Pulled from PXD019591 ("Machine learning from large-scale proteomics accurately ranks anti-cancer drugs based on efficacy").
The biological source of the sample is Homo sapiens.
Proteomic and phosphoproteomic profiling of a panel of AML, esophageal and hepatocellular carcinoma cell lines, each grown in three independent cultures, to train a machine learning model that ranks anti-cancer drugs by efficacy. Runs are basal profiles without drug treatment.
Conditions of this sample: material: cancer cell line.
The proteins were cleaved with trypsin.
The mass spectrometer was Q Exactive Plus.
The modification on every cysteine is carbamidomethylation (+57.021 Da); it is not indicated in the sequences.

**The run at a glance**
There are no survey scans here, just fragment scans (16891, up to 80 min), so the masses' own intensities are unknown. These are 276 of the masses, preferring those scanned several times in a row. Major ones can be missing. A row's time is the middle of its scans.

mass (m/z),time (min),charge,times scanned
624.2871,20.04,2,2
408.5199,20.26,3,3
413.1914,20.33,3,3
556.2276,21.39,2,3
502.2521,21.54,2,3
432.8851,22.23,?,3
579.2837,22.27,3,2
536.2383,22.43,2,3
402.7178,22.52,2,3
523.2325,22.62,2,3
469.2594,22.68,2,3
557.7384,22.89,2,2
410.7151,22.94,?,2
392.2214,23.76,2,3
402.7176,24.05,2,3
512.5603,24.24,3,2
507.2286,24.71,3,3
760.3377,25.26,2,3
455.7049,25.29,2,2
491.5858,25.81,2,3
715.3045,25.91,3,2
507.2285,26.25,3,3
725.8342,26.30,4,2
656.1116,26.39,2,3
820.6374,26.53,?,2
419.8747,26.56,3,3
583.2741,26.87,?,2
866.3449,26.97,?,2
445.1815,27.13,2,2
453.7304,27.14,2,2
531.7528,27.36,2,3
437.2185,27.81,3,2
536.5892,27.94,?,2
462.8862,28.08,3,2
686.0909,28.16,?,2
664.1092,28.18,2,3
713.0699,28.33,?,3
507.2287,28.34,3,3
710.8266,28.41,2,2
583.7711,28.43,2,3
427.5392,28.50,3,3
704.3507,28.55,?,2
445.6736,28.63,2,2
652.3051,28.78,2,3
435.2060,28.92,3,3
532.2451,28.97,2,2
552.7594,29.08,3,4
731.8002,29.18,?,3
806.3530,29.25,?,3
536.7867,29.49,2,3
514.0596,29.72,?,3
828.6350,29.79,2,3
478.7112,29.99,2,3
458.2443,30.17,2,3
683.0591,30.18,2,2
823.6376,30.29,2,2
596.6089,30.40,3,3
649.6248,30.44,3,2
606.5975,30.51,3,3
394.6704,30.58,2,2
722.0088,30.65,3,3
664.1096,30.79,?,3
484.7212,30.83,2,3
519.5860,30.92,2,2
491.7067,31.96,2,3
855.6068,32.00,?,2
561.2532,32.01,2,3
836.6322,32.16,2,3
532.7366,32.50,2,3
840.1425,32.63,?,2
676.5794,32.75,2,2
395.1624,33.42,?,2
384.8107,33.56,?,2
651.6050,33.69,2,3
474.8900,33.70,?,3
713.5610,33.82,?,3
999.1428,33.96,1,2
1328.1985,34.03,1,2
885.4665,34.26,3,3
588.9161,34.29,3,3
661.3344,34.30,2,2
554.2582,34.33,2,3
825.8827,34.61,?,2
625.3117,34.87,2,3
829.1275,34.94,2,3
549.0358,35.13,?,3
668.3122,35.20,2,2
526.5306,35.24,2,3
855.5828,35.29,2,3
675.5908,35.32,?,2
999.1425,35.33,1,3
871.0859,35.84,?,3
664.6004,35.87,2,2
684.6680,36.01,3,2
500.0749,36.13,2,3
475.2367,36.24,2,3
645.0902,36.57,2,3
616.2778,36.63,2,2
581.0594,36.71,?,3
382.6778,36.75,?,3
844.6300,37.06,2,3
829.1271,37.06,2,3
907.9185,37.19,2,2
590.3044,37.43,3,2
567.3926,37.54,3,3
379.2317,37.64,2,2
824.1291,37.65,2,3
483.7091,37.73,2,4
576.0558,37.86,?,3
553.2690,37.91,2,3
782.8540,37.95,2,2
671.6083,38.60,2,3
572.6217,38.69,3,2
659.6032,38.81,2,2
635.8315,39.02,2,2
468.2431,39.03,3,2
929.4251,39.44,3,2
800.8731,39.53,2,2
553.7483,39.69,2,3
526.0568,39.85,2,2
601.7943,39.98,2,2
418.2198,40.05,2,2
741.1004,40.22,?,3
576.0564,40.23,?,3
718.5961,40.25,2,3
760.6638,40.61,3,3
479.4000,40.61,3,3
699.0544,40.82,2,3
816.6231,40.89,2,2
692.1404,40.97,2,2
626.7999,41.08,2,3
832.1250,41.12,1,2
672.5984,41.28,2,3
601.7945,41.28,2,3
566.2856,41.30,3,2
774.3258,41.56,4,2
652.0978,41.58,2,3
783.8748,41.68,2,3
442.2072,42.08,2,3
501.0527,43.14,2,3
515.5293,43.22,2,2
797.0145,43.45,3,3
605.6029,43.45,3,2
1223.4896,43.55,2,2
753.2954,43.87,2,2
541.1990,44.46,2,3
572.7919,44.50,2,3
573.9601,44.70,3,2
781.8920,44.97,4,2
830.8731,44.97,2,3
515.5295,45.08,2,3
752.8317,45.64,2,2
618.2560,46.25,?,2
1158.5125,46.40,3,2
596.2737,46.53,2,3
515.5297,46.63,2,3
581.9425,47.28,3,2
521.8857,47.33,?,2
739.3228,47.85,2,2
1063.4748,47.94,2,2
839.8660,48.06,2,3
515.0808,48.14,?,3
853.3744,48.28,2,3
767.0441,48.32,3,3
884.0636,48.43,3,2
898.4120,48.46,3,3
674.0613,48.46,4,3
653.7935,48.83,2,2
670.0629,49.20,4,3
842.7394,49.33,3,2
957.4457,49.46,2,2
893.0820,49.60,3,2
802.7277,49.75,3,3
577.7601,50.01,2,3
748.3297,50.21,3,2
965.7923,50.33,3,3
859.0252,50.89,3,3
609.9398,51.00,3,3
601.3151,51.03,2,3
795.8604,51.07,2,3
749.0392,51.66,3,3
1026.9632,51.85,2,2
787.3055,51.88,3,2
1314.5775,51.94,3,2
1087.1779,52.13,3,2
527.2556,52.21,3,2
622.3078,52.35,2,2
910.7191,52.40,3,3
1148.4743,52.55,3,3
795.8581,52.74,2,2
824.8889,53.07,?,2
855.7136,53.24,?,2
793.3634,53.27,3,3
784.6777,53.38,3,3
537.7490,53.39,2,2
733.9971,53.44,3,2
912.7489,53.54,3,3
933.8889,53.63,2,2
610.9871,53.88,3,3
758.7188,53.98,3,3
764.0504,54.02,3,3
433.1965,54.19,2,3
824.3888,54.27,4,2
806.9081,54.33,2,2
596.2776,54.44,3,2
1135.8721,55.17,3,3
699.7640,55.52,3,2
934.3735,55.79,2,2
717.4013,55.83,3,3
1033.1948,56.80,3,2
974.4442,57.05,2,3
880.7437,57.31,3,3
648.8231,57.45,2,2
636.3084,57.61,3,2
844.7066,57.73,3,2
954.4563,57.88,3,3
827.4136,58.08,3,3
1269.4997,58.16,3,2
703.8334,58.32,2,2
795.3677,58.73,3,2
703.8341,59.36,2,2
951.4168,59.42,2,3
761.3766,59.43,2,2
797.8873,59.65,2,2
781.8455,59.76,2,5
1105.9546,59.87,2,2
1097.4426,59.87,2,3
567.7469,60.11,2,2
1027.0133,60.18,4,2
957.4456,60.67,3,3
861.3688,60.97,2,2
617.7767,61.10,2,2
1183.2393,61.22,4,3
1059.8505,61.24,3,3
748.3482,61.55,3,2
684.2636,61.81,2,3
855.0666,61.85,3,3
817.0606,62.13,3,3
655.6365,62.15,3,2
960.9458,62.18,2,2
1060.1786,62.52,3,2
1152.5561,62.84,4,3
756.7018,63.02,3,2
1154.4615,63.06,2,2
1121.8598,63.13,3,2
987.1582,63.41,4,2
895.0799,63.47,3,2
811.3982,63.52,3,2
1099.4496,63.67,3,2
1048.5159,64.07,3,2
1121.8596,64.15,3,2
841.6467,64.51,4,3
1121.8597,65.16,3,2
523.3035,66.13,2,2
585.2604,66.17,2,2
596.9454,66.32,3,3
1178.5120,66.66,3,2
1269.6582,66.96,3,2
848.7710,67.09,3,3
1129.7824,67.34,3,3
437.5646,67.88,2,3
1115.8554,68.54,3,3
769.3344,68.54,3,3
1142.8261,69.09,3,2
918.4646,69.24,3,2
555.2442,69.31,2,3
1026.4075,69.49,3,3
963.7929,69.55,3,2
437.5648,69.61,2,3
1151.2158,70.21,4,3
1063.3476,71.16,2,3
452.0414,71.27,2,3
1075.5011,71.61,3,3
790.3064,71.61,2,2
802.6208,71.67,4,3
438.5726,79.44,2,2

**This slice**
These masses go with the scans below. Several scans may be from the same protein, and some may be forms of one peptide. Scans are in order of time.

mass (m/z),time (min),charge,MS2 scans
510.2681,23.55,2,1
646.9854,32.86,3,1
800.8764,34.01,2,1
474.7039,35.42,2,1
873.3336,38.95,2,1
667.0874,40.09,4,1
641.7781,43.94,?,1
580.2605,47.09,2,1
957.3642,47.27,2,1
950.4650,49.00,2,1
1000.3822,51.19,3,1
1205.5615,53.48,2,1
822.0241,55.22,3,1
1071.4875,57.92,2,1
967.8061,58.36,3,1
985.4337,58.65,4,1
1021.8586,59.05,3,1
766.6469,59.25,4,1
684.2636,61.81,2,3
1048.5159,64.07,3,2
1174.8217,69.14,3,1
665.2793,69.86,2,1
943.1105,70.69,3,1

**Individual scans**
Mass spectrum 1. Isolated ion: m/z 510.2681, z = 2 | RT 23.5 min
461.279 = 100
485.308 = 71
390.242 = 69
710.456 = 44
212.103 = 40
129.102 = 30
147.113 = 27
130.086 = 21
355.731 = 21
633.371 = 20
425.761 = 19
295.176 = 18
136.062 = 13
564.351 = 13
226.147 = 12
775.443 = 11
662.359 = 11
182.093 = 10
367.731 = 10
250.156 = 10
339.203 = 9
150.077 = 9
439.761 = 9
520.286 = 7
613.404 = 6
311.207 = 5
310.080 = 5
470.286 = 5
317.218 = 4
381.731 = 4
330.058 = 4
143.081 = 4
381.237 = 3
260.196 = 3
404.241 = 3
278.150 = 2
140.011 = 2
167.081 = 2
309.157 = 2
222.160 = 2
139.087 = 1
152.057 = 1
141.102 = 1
Peak annotations: 147.11 is y1, 260.20 is y2, 317.22 is y3, 485.31 is y5, 613.40 is y6, 710.46 is y7, 355.73 is y7^2+, 143.08 is b2, 310.08 is b3, 129.10 is y1-H2O, 130.09 is y1-NH3, 390.24 is y8-H3PO4^2+, 425.76 is y9-H3PO4^2+, 212.10 is b3-H3PO4, 309.16 is b4-H3PO4, 662.36 is b8-H3PO4, 775.44 is b9-H3PO4, 461.28 is prec-H3PO4^2+, 339.20 is int. PAGL, 564.35 is int. PKPAGL
First choice: AAS(ph)PKPAGLK
Probability correct: 0.99

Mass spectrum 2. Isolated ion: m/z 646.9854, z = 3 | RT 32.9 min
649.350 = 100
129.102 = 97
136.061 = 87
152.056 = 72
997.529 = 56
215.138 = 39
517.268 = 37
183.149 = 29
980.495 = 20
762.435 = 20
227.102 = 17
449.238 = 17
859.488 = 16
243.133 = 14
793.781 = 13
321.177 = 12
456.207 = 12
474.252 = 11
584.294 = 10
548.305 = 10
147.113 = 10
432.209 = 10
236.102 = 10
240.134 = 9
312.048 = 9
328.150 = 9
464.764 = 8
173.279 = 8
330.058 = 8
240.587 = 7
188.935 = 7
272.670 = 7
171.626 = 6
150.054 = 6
Peak annotations: 147.11 is y1, 321.18 is y3, 449.24 is y4, 548.31 is y5, 649.35 is y6, 762.44 is y7, 859.49 is y8, 243.13 is b2, 129.10 is y1-H2O, 432.21 is y4-NH3, 464.76 is y9-H3PO4^2+, 215.14 is a2, 328.15 is int. PET, 456.21 is int. PETQ
First choice: LEKPETQSS(ph)PITVQSSK
Probability correct: 0.65
Other possibilities: LEKPETQS(ph)SPITVQSSK, 0.25; LEKPET(ph)QSSPITVQSSK, 0.10

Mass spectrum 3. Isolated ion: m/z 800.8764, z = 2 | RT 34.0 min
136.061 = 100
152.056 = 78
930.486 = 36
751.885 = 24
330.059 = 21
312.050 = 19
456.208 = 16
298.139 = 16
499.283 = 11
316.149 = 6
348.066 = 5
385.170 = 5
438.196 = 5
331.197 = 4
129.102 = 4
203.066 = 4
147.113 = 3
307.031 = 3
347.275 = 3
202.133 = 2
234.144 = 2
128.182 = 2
Peak annotations: 147.11 is y1, 234.14 is y2, 331.20 is y3, 203.07 is b2, 316.15 is b3, 129.10 is y1-H2O, 499.28 is y5-H3PO4, 930.49 is y9-H3PO4, 298.14 is b3-H2O, 385.17 is b4-H2O, 456.21 is b5-H2O, 751.89 is prec-H3PO4^2+
First choice: DSISAVSSEKVS(ph)PSK
Probability correct: 0.90
Other possibilities: DSISAVSS(ph)EKVSPSK, 0.05

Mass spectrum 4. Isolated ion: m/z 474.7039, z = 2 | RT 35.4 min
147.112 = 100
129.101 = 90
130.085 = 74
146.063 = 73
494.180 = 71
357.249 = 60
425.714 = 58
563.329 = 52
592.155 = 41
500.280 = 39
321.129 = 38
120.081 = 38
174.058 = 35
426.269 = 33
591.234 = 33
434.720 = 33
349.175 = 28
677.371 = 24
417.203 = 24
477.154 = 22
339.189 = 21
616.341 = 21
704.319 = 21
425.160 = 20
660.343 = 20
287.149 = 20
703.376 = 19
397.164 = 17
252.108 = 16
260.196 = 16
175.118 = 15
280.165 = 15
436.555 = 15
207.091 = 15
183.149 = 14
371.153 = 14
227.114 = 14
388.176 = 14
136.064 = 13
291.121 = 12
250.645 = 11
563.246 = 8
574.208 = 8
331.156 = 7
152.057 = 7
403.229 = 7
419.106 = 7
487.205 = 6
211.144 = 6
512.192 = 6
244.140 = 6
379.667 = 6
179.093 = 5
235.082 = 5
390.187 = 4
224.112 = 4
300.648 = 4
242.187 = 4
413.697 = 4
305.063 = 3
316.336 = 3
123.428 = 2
Peak annotations: 147.11 is y1, 260.20 is y2, 357.25 is y3, 331.16 is y5^2+, 388.18 is y6^2+, 174.06 is b1, 425.16 is b3, 592.16 is b4, 129.10 is y1-H2O, 130.09 is y1-NH3, 242.19 is y2-H2O, 426.27 is y4-H3PO4, 563.33 is y5-H3PO4, 677.37 is y6-H3PO4, 339.19 is y6-H3PO4^2+, 379.67 is y6-NH3^2+, 494.18 is b4-H3PO4, 591.23 is b5-H3PO4, 704.32 is b6-H3PO4, 146.06 is a1, 397.16 is a3, 425.71 is prec-H3PO4^2+, 183.15 is int. PL-CO, 211.14 is int. PL, 224.11 is int. NH-CO, 252.11 is int. NH, 305.06 is int. HS(ph), 419.11 is int. NHS(ph)
First choice: (ac)-MNHS(ph)PLK
Probability correct: 0.99

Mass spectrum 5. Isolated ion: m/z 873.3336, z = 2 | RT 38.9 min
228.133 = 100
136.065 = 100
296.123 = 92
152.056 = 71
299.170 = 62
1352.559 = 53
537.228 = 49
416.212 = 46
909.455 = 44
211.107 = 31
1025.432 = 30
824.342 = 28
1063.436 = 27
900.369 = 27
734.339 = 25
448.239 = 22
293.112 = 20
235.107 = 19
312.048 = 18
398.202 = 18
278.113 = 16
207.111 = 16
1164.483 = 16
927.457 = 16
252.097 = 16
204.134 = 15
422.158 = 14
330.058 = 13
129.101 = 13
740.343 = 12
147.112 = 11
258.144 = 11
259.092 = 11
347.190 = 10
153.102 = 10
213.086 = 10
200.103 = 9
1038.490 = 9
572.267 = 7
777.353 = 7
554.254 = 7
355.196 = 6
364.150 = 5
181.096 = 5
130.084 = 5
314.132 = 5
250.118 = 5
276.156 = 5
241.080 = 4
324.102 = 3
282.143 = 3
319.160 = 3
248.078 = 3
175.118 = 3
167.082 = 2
Peak annotations: 147.11 is y1, 276.16 is y2, 347.19 is y3, 448.24 is y4, 740.34 is y6, 900.37 is y7, 1063.44 is y8, 1164.48 is y9, 1352.56 is y11, 129.10 is y1-H2O, 130.08 is y1-NH3, 258.14 is y2-H2O, 181.10 is b2-H3PO4, 296.12 is b3-H3PO4, 824.34 is prec-H3PO4^2+, 314.13 is int. PDT
First choice: T(ph)PDTSTYCYETAEK
Probability correct: 0.98

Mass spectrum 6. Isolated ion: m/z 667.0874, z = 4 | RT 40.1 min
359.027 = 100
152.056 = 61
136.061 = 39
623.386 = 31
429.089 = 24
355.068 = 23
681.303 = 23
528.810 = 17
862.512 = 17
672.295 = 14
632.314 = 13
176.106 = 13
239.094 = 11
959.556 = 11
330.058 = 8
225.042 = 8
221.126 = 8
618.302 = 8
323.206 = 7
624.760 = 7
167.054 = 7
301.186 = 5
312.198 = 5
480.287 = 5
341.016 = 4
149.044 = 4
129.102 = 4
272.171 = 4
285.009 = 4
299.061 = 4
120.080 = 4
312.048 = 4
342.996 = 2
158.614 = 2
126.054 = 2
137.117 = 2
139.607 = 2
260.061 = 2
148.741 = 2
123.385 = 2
Peak annotations: 301.19 is y3, 623.39 is y6, 312.20 is y6^2+, 862.51 is y9, 959.56 is y10, 480.29 is y10^2+, 528.81 is y11^2+, 129.10 is y1-H2O, 624.76 is b12-H2O^2+, 221.13 is a2, 323.21 is int. PPK, 120.08 is imm F
First choice: FTPPAESGS(ph)PSKETLPPPAAPPKPGK
Probability correct: 0.25
Other possibilities: FT(ph)PPAESGSPSKETLPPPAAPPKPGK, 0.10; FTPPAESGSPSKET(ph)LPPPAAPPKPGK, 0.10; FTPPAESGSPS(ph)KETLPPPAAPPKPGK, 0.05

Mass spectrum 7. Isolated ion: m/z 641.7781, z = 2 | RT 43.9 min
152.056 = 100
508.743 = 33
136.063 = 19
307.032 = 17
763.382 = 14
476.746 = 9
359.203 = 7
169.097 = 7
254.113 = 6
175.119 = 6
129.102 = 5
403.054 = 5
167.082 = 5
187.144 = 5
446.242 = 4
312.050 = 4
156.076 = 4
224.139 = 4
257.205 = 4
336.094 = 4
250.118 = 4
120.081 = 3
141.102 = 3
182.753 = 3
Peak annotations: 175.12 is y1, 359.20 is y3, 446.24 is y4, 763.38 is y7, 169.10 is b2, 336.09 is b3, 508.74 is y10-H3PO4^2+, 141.10 is a2
First choice: APS(ph)PSGLM(ox)SPSR
Probability correct: 0.95

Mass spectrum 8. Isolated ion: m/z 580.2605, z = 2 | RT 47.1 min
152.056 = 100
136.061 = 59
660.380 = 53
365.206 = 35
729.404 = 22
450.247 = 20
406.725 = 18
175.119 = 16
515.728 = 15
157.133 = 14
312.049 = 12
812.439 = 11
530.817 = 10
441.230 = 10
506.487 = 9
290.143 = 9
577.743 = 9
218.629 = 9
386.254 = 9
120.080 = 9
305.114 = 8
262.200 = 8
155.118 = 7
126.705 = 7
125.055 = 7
Peak annotations: 175.12 is y1, 450.25 is y4, 660.38 is y6, 729.40 is y7-H3PO4, 365.21 is y7-H3PO4^2+, 120.08 is imm F
First choice: SGSTS(ph)PLGFAR
Probability correct: 0.90

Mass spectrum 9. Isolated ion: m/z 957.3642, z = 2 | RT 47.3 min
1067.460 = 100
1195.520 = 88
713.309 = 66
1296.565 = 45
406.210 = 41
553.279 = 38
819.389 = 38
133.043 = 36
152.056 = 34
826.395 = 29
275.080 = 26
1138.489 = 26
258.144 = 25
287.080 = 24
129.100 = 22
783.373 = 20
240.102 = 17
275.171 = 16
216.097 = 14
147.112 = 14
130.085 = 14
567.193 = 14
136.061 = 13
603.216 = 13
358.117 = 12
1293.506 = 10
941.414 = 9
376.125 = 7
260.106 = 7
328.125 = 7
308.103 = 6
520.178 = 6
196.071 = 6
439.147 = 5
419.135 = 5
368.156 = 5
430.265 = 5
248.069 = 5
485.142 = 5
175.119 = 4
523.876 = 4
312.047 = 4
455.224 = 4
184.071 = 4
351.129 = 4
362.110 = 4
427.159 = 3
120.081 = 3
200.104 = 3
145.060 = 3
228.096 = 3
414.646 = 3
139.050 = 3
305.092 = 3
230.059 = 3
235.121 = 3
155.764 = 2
Peak annotations: 147.11 is y1, 275.17 is y2, 406.21 is y3, 553.28 is y4, 713.31 is y5, 826.40 is y6, 941.41 is y7, 1293.51 is y11, 145.06 is b2, 305.09 is b3, 419.14 is b4, 520.18 is b5, 129.10 is y1-H2O, 130.09 is y1-NH3, 258.14 is y2-NH3, 1067.46 is y9-H3PO4, 1138.49 is y10-H3PO4, 1195.52 is y11-H3PO4, 1296.57 is y12-H3PO4, 287.08 is b3-H2O, 603.22 is b6-H2O, 216.10 is int. NT, 230.06 is int. SC-H2O, 248.07 is int. SC, 260.11 is int. MQ, 275.08 is int. CN, 308.10 is int. CF, 358.12 is int. CNT-H2O, 362.11 is int. SCN, 376.13 is int. CNT, 439.15 is int. CFM, 120.08 is imm F, 133.04 is imm C(cam)
First choice: GSCNTTGAGS(ph)DICFMQK
Probability correct: 0.99

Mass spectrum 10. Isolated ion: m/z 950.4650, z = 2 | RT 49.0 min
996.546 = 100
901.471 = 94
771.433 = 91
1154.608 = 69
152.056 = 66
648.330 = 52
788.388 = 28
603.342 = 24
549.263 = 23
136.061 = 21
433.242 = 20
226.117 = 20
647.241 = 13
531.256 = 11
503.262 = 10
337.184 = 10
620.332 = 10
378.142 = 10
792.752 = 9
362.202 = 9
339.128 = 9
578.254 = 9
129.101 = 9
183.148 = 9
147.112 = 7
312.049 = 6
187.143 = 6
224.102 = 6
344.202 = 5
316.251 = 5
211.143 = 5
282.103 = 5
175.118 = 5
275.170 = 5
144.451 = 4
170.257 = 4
Peak annotations: 147.11 is y1, 275.17 is y3, 362.20 is y4, 433.24 is y5, 603.34 is y7, 771.43 is y9, 996.55 is y11, 1154.61 is y13, 211.14 is b2, 378.14 is b3, 647.24 is b6, 129.10 is y1-H2O, 337.18 is b4-H3PO4, 549.26 is b6-H3PO4, 648.33 is b7-H3PO4, 183.15 is a2, 901.47 is prec-H3PO4^2+, 226.12 is int. PQ
First choice: PLS(ph)GPDVGTPQPAGLASGAK
Probability correct: 0.99

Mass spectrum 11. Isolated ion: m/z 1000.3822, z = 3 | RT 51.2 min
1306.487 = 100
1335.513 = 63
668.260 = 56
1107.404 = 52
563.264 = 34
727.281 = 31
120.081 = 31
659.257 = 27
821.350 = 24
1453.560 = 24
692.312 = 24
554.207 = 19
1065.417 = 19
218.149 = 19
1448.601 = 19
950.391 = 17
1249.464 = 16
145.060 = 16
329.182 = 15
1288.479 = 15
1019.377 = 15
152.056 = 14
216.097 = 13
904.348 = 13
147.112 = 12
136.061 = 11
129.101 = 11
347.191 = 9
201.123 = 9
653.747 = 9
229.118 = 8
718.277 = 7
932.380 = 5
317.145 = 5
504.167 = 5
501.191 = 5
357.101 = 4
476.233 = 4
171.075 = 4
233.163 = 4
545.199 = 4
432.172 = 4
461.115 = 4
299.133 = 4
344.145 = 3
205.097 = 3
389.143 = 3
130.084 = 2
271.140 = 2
Peak annotations: 147.11 is y1, 218.15 is y2, 347.19 is y3, 476.23 is y4, 563.26 is y5, 692.31 is y6, 821.35 is y7, 950.39 is y8, 1065.42 is y9, 145.06 is b2, 216.10 is b3, 317.15 is b4, 432.17 is b5, 1107.40 is b11, 554.21 is b11^2+, 1335.51 is b13, 668.26 is b13^2+, 1448.60 is b14, 129.10 is y1-H2O, 201.12 is y2-NH3, 329.18 is y3-H2O, 932.38 is y8-H2O, 1249.46 is y11-H3PO4, 1306.49 is y12-H3PO4, 653.75 is y12-H3PO4^2+, 1453.56 is y13-H3PO4, 727.28 is y13-H3PO4^2+, 299.13 is b4-H2O, 501.19 is b6-H2O, 545.20 is b11-H2O^2+, 659.26 is b13-H2O^2+, 205.10 is int. FG, 229.12 is int. DI, 344.15 is int. DDI, 461.12 is int. DDDD, 120.08 is imm F
First choice: SGATDSKDDDDIDLFGS(ph)DDEEESEEAK
Probability correct: 0.99

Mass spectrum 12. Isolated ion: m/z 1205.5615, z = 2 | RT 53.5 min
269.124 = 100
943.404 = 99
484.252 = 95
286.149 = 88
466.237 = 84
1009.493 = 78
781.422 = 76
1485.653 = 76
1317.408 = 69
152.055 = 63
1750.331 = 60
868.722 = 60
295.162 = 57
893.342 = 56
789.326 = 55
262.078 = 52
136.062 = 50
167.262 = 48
Peak annotations: 295.16 is y2, 286.15 is b2, 484.25 is b4, 781.42 is b7, 1009.49 is b9, 1485.65 is b13, 269.12 is b2-NH3, 466.24 is b4-H2O, 943.40 is b17-H2O^2+
First choice: ERPTPSLNNNCTTSEDSLVLY
Probability correct: 0.90

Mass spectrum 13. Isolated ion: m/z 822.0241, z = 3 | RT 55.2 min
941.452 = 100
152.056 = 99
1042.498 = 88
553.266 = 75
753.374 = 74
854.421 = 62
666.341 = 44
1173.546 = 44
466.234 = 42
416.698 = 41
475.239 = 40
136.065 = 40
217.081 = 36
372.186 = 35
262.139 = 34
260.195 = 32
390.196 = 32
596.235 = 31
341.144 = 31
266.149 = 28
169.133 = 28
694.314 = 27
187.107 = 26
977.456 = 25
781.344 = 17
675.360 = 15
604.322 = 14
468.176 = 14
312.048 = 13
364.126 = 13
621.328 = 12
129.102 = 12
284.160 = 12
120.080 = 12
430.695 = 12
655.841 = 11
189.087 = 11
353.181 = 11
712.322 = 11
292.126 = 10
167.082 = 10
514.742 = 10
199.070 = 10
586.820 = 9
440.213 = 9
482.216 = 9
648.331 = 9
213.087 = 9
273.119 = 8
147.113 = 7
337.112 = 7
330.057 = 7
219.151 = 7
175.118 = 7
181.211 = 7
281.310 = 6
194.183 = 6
Peak annotations: 147.11 is y1, 262.14 is y2, 390.20 is y3, 553.27 is y4, 666.34 is y5, 753.37 is y6, 854.42 is y7, 941.45 is y8, 1042.50 is y9, 1173.55 is y10, 273.12 is b3, 712.32 is b7, 129.10 is y1-H2O, 372.19 is y3-H2O, 648.33 is y5-H2O, 468.18 is b5-NH3, 596.24 is b6-NH3, 694.31 is b7-H2O, 781.34 is b8-H3PO4, 977.46 is b10-H3PO4, 187.11 is int. VS, 189.09 is int. TS, 199.07 is int. SE-H2O, 213.09 is int. PD, 217.08 is int. SE, 266.15 is int. PVS-H2O, 284.16 is int. PVS, 292.13 is int. YQ, 341.14 is int. PDQ, 364.13 is int. VS(ph)P, 440.21 is int. PDQV
First choice: QGSPDQVS(ph)PVSEMTSTSLYQDK
Probability correct: 0.85
Other possibilities: QGSPDQVSPVS(ph)EMTSTSLYQDK, 0.10

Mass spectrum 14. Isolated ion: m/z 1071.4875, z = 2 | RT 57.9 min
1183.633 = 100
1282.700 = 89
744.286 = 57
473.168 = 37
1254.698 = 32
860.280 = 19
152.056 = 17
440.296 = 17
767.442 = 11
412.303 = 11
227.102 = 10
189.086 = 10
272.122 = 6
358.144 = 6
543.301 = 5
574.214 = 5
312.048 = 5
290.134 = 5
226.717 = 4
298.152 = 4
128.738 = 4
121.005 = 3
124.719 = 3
Peak annotations: 860.28 is y7, 440.30 is b4, 767.44 is b7, 1183.63 is b11, 1282.70 is b12, 189.09 is y2-H3PO4, 290.13 is y3-H3PO4, 412.30 is a4, 227.10 is int. PE, 358.14 is int. PEM, 473.17 is int. PEMD
First choice: RLAVPTEVSTEVPEMDTS(ph)T
Probability correct: 0.55
Other possibilities: RLAVPTEVSTEVPEMDT(ph)ST, 0.30; RLAVPTEVSTEVPEMDTST(ph), 0.05

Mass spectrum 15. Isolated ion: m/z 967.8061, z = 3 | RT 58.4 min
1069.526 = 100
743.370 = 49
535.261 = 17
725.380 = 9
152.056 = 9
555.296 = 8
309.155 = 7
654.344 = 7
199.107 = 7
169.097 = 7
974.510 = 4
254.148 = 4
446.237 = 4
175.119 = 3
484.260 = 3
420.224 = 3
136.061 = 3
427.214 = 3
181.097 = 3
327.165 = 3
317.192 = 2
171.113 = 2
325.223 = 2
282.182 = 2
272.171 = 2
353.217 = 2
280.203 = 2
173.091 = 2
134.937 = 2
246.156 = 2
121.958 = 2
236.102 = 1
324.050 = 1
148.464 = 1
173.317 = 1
Peak annotations: 175.12 is y1, 246.16 is y2, 317.19 is y3, 446.24 is y4, 743.37 is y7, 1069.53 is y10, 535.26 is y10^2+, 173.09 is b2, 427.21 is y8-H2O^2+, 654.34 is b7-H2O, 725.38 is b8-H2O, 169.10 is int. AP, 171.11 is int. PT-CO, 181.10 is int. PT-H2O, 199.11 is int. PT, 254.15 is int. PGV, 282.18 is int. IAP, 309.16 is int. PTQ-H2O, 327.17 is int. PTQ, 353.22 is int. PGVV, 484.26 is int. PGVVM, 555.30 is int. PGVVMA
First choice: TAPTSTIAPGVVMASS(ph)PALPTQPAEEAAR
Probability correct: 0.45
Other possibilities: TAPTS(ph)TIAPGVVMASSPALPTQPAEEAAR, 0.15; TAPTSTIAPGVVMAS(ph)SPALPTQPAEEAAR, 0.10; TAPTST(ph)IAPGVVMASSPALPTQPAEEAAR, 0.10

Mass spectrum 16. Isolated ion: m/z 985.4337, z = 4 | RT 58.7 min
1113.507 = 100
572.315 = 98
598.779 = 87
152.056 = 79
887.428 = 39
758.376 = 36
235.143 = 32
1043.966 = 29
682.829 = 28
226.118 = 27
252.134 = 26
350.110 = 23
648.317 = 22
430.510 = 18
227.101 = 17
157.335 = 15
Peak annotations: 572.32 is y5, 758.38 is y7, 887.43 is y8, 1113.51 is b10, 598.78 is y11-H3PO4^2+, 682.83 is y13-H3PO4^2+, 235.14 is a2, 227.10 is int. EP, 350.11 is int. PAT(ph)
First choice: YVEPPEMIGPM(ox)RPEQFSDEVEPAT(ph)PEEGEPATQR
Probability correct: 0.60

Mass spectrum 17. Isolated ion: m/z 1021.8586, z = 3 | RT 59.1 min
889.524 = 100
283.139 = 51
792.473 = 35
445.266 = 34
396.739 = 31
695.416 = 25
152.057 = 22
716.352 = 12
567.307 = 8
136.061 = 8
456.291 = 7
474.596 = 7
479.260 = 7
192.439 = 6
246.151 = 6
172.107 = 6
Peak annotations: 246.15 is y2, 456.29 is y4, 695.42 is y7, 792.47 is y8, 396.74 is y8^2+, 889.52 is y9, 445.27 is y9^2+
First choice: LSGINEIPRPFS(ph)PPVTSNTSPPPAAPLAR
Probability correct: 0.25
Other possibilities: LSGINEIPRPFSPPVTSNTS(ph)PPPAAPLAR, 0.15; LS(ph)GINEIPRPFSPPVTSNTSPPPAAPLAR, 0.05; LSGINEIPRPFSPPVTS(ph)NTSPPPAAPLAR, 0.05

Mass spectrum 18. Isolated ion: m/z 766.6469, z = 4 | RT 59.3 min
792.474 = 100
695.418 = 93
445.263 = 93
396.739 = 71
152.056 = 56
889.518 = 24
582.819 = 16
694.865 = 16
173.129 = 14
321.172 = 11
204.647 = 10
Peak annotations: 695.42 is y7, 792.47 is y8, 396.74 is y8^2+, 889.52 is y9, 445.26 is y9^2+, 173.13 is a2
First choice: LSGINEIPRPFS(ph)PPVTSNTSPPPAAPLAR
Probability correct: 0.30
Other possibilities: LS(ph)GINEIPRPFSPPVTSNTSPPPAAPLAR, 0.15; LSGINEIPRPFSPPVTSNTS(ph)PPPAAPLAR, 0.05

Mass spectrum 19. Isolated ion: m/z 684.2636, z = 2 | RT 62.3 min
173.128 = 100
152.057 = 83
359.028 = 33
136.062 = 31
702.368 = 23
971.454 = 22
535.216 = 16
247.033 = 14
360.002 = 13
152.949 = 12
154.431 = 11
Peak annotations: 702.37 is y6, 535.22 is y9-H3PO4^2+, 173.13 is a2
First choice: SLMS(ph)S(ph)PEDLTK
Probability correct: 0.50
Other possibilities: S(ph)LMSS(ph)PEDLTK, 0.05

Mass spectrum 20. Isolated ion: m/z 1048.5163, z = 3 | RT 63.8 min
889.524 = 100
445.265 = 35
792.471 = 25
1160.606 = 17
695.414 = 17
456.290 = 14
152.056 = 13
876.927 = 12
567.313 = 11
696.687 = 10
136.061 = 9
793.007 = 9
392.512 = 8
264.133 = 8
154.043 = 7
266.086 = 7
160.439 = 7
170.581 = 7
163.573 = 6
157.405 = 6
Peak annotations: 456.29 is y4, 695.41 is y7, 792.47 is y8, 889.52 is y9, 445.27 is y9^2+, 876.93 is y17^2+
First choice: LSGINEIPRPFS(ph)PPVTSNTS(ph)PPPAAPLAR
Probability correct: 0.20
Other possibilities: LSGINEIPRPFS(ph)PPVTS(ph)NTSPPPAAPLAR, 0.10; LS(ph)GINEIPRPFS(ph)PPVTSNTSPPPAAPLAR, 0.05; LS(ph)GINEIPRPFSPPVTSNTS(ph)PPPAAPLAR, 0.05

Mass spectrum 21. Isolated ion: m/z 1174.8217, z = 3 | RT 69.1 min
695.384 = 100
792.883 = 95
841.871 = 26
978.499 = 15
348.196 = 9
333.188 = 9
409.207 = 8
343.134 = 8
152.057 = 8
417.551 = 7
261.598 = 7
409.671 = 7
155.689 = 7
Peak annotations: 333.19 is y3, 695.38 is y7, 348.20 is y7^2+, 978.50 is y10, 841.87 is y16^2+, 792.88 is y16-H3PO4^2+, 409.21 is int. PPVD
First choice: DPDS(ph)NPYSLLDTSEPEPPVDS(ph)EPGEPPPASAR
Probability correct: 0.15
Other possibilities: DPDSNPYSLLDTS(ph)EPEPPVDS(ph)EPGEPPPASAR, 0.15; DPDSNPYS(ph)LLDTSEPEPPVDS(ph)EPGEPPPASAR, 0.15; DPDSNPYSLLDT(ph)SEPEPPVDS(ph)EPGEPPPASAR, 0.05

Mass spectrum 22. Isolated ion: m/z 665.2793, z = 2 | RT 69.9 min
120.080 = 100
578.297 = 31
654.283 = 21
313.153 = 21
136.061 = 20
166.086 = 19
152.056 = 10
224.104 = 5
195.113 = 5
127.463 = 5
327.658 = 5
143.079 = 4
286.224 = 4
Peak annotations: 166.09 is y1, 313.15 is y2, 578.30 is y5, 224.10 is b3-H3PO4, 654.28 is b7-H3PO4, 195.11 is int. PP, 120.08 is imm F
First choice: S(ph)PGNTSQPPAFF
Probability correct: 0.70
Other possibilities: SPGNTS(ph)QPPAFF, 0.15; SPGNT(ph)SQPPAFF, 0.05

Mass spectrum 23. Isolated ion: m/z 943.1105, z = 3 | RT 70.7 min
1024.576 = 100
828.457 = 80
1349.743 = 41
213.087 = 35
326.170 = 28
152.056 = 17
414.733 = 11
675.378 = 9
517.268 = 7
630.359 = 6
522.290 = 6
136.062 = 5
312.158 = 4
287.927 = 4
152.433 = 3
Peak annotations: 517.27 is y5, 630.36 is y6, 828.46 is y8, 414.73 is y8^2+, 1024.58 is y10, 1349.74 is y13, 675.38 is y13^2+, 213.09 is int. PD, 312.16 is int. VPD, 326.17 is int. PDL, 522.29 is int. PDLPV
First choice: S(ph)QFFEQGSSDSVVPDLPVPTISAPSR
Probability correct: 0.25
Other possibilities: SQFFEQGSSDS(ph)VVPDLPVPTISAPSR, 0.10; SQFFEQGS(ph)SDSVVPDLPVPTISAPSR, 0.10; SQFFEQGSS(ph)DSVVPDLPVPTISAPSR, 0.10

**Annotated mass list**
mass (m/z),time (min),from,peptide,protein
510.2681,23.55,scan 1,AAS(ph)PKPAGLK,MAP1B
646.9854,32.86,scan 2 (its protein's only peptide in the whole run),LEKPETQSS(ph)PITVQSSK (site uncertain),INTS12 (rests on one peptide)
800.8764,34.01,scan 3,DSISAVSSEKVS(ph)PSK (site uncertain),MAP1B
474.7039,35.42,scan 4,(ac)-MNHS(ph)PLK,PKP1
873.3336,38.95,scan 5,T(ph)PDTSTYCYETAEK,MAP1B
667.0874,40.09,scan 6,FTPPAESGS(ph)PSKETLPPPAAPPKPGK (only a guess),"RAPH1, if the peptide is right"
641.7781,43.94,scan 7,APS(ph)PSGLM(ox)SPSR,CAMSAP3
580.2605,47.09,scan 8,SGSTS(ph)PLGFAR,ULK1
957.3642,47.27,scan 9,GSCNTTGAGS(ph)DICFMQK,PKP1
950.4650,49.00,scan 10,PLS(ph)GPDVGTPQPAGLASGAK,PAK4
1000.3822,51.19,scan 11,SGATDSKDDDDIDLFGS(ph)DDEEESEEAK,EEF1B2
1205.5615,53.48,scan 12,ERPTPSLNNNCTTSEDSLVLY,EPRS1
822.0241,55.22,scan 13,QGSPDQVS(ph)PVSEMTSTSLYQDK (site uncertain),MAP1B
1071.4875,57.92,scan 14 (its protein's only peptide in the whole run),RLAVPTEVSTEVPEMDTS(ph)T (site uncertain),ZNF593 (rests on one peptide)
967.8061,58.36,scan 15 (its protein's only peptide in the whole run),TAPTSTIAPGVVMASS(ph)PALPTQPAEEAAR (only a guess),"CREB1 (or a close relative), if the peptide is right (rests on one peptide)"
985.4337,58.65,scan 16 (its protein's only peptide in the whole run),YVEPPEMIGPM(ox)RPEQFSDEVEPAT(ph)PEEGEPATQR (uncertain),"GAGE13 (or a close relative), if the peptide is right (rests on one peptide)"
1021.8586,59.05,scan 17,LSGINEIPRPFS(ph)PPVTSNTSPPPAAPLAR (only a guess),"FCHO2, if the peptide is right"
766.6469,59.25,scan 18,LSGINEIPRPFS(ph)PPVTSNTSPPPAAPLAR (only a guess),"FCHO2, if the peptide is right"
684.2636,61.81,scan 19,SLMS(ph)S(ph)PEDLTK (only a guess),"MAP1B, if the peptide is right"
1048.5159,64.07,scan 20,LSGINEIPRPFS(ph)PPVTSNTS(ph)PPPAAPLAR (only a guess),"FCHO2, if the peptide is right"
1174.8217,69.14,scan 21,DPDS(ph)NPYSLLDTSEPEPPVDS(ph)EPGEPPPASAR (only a guess),"FXR2, if the peptide is right"
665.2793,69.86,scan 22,S(ph)PGNTSQPPAFF (site uncertain),NCOR2
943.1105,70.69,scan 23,S(ph)QFFEQGSSDSVVPDLPVPTISAPSR (only a guess),"LMO7, if the peptide is right"

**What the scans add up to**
- Scans 1, 3, 5 and 13: 4 peptides of Microtubule-associated protein 1B (MAP1B, P46821). These scans cover residues 1241-1255, 1436-1457, 2034-2047 and 2269-2278 of its 2468 residues. Scan 19 may belong here too.
- Scans 4 and 9: 2 peptides of Plakophilin-1 (PKP1, Q13835). These scans cover residues 1-7 and 133-149 of its 747 residues.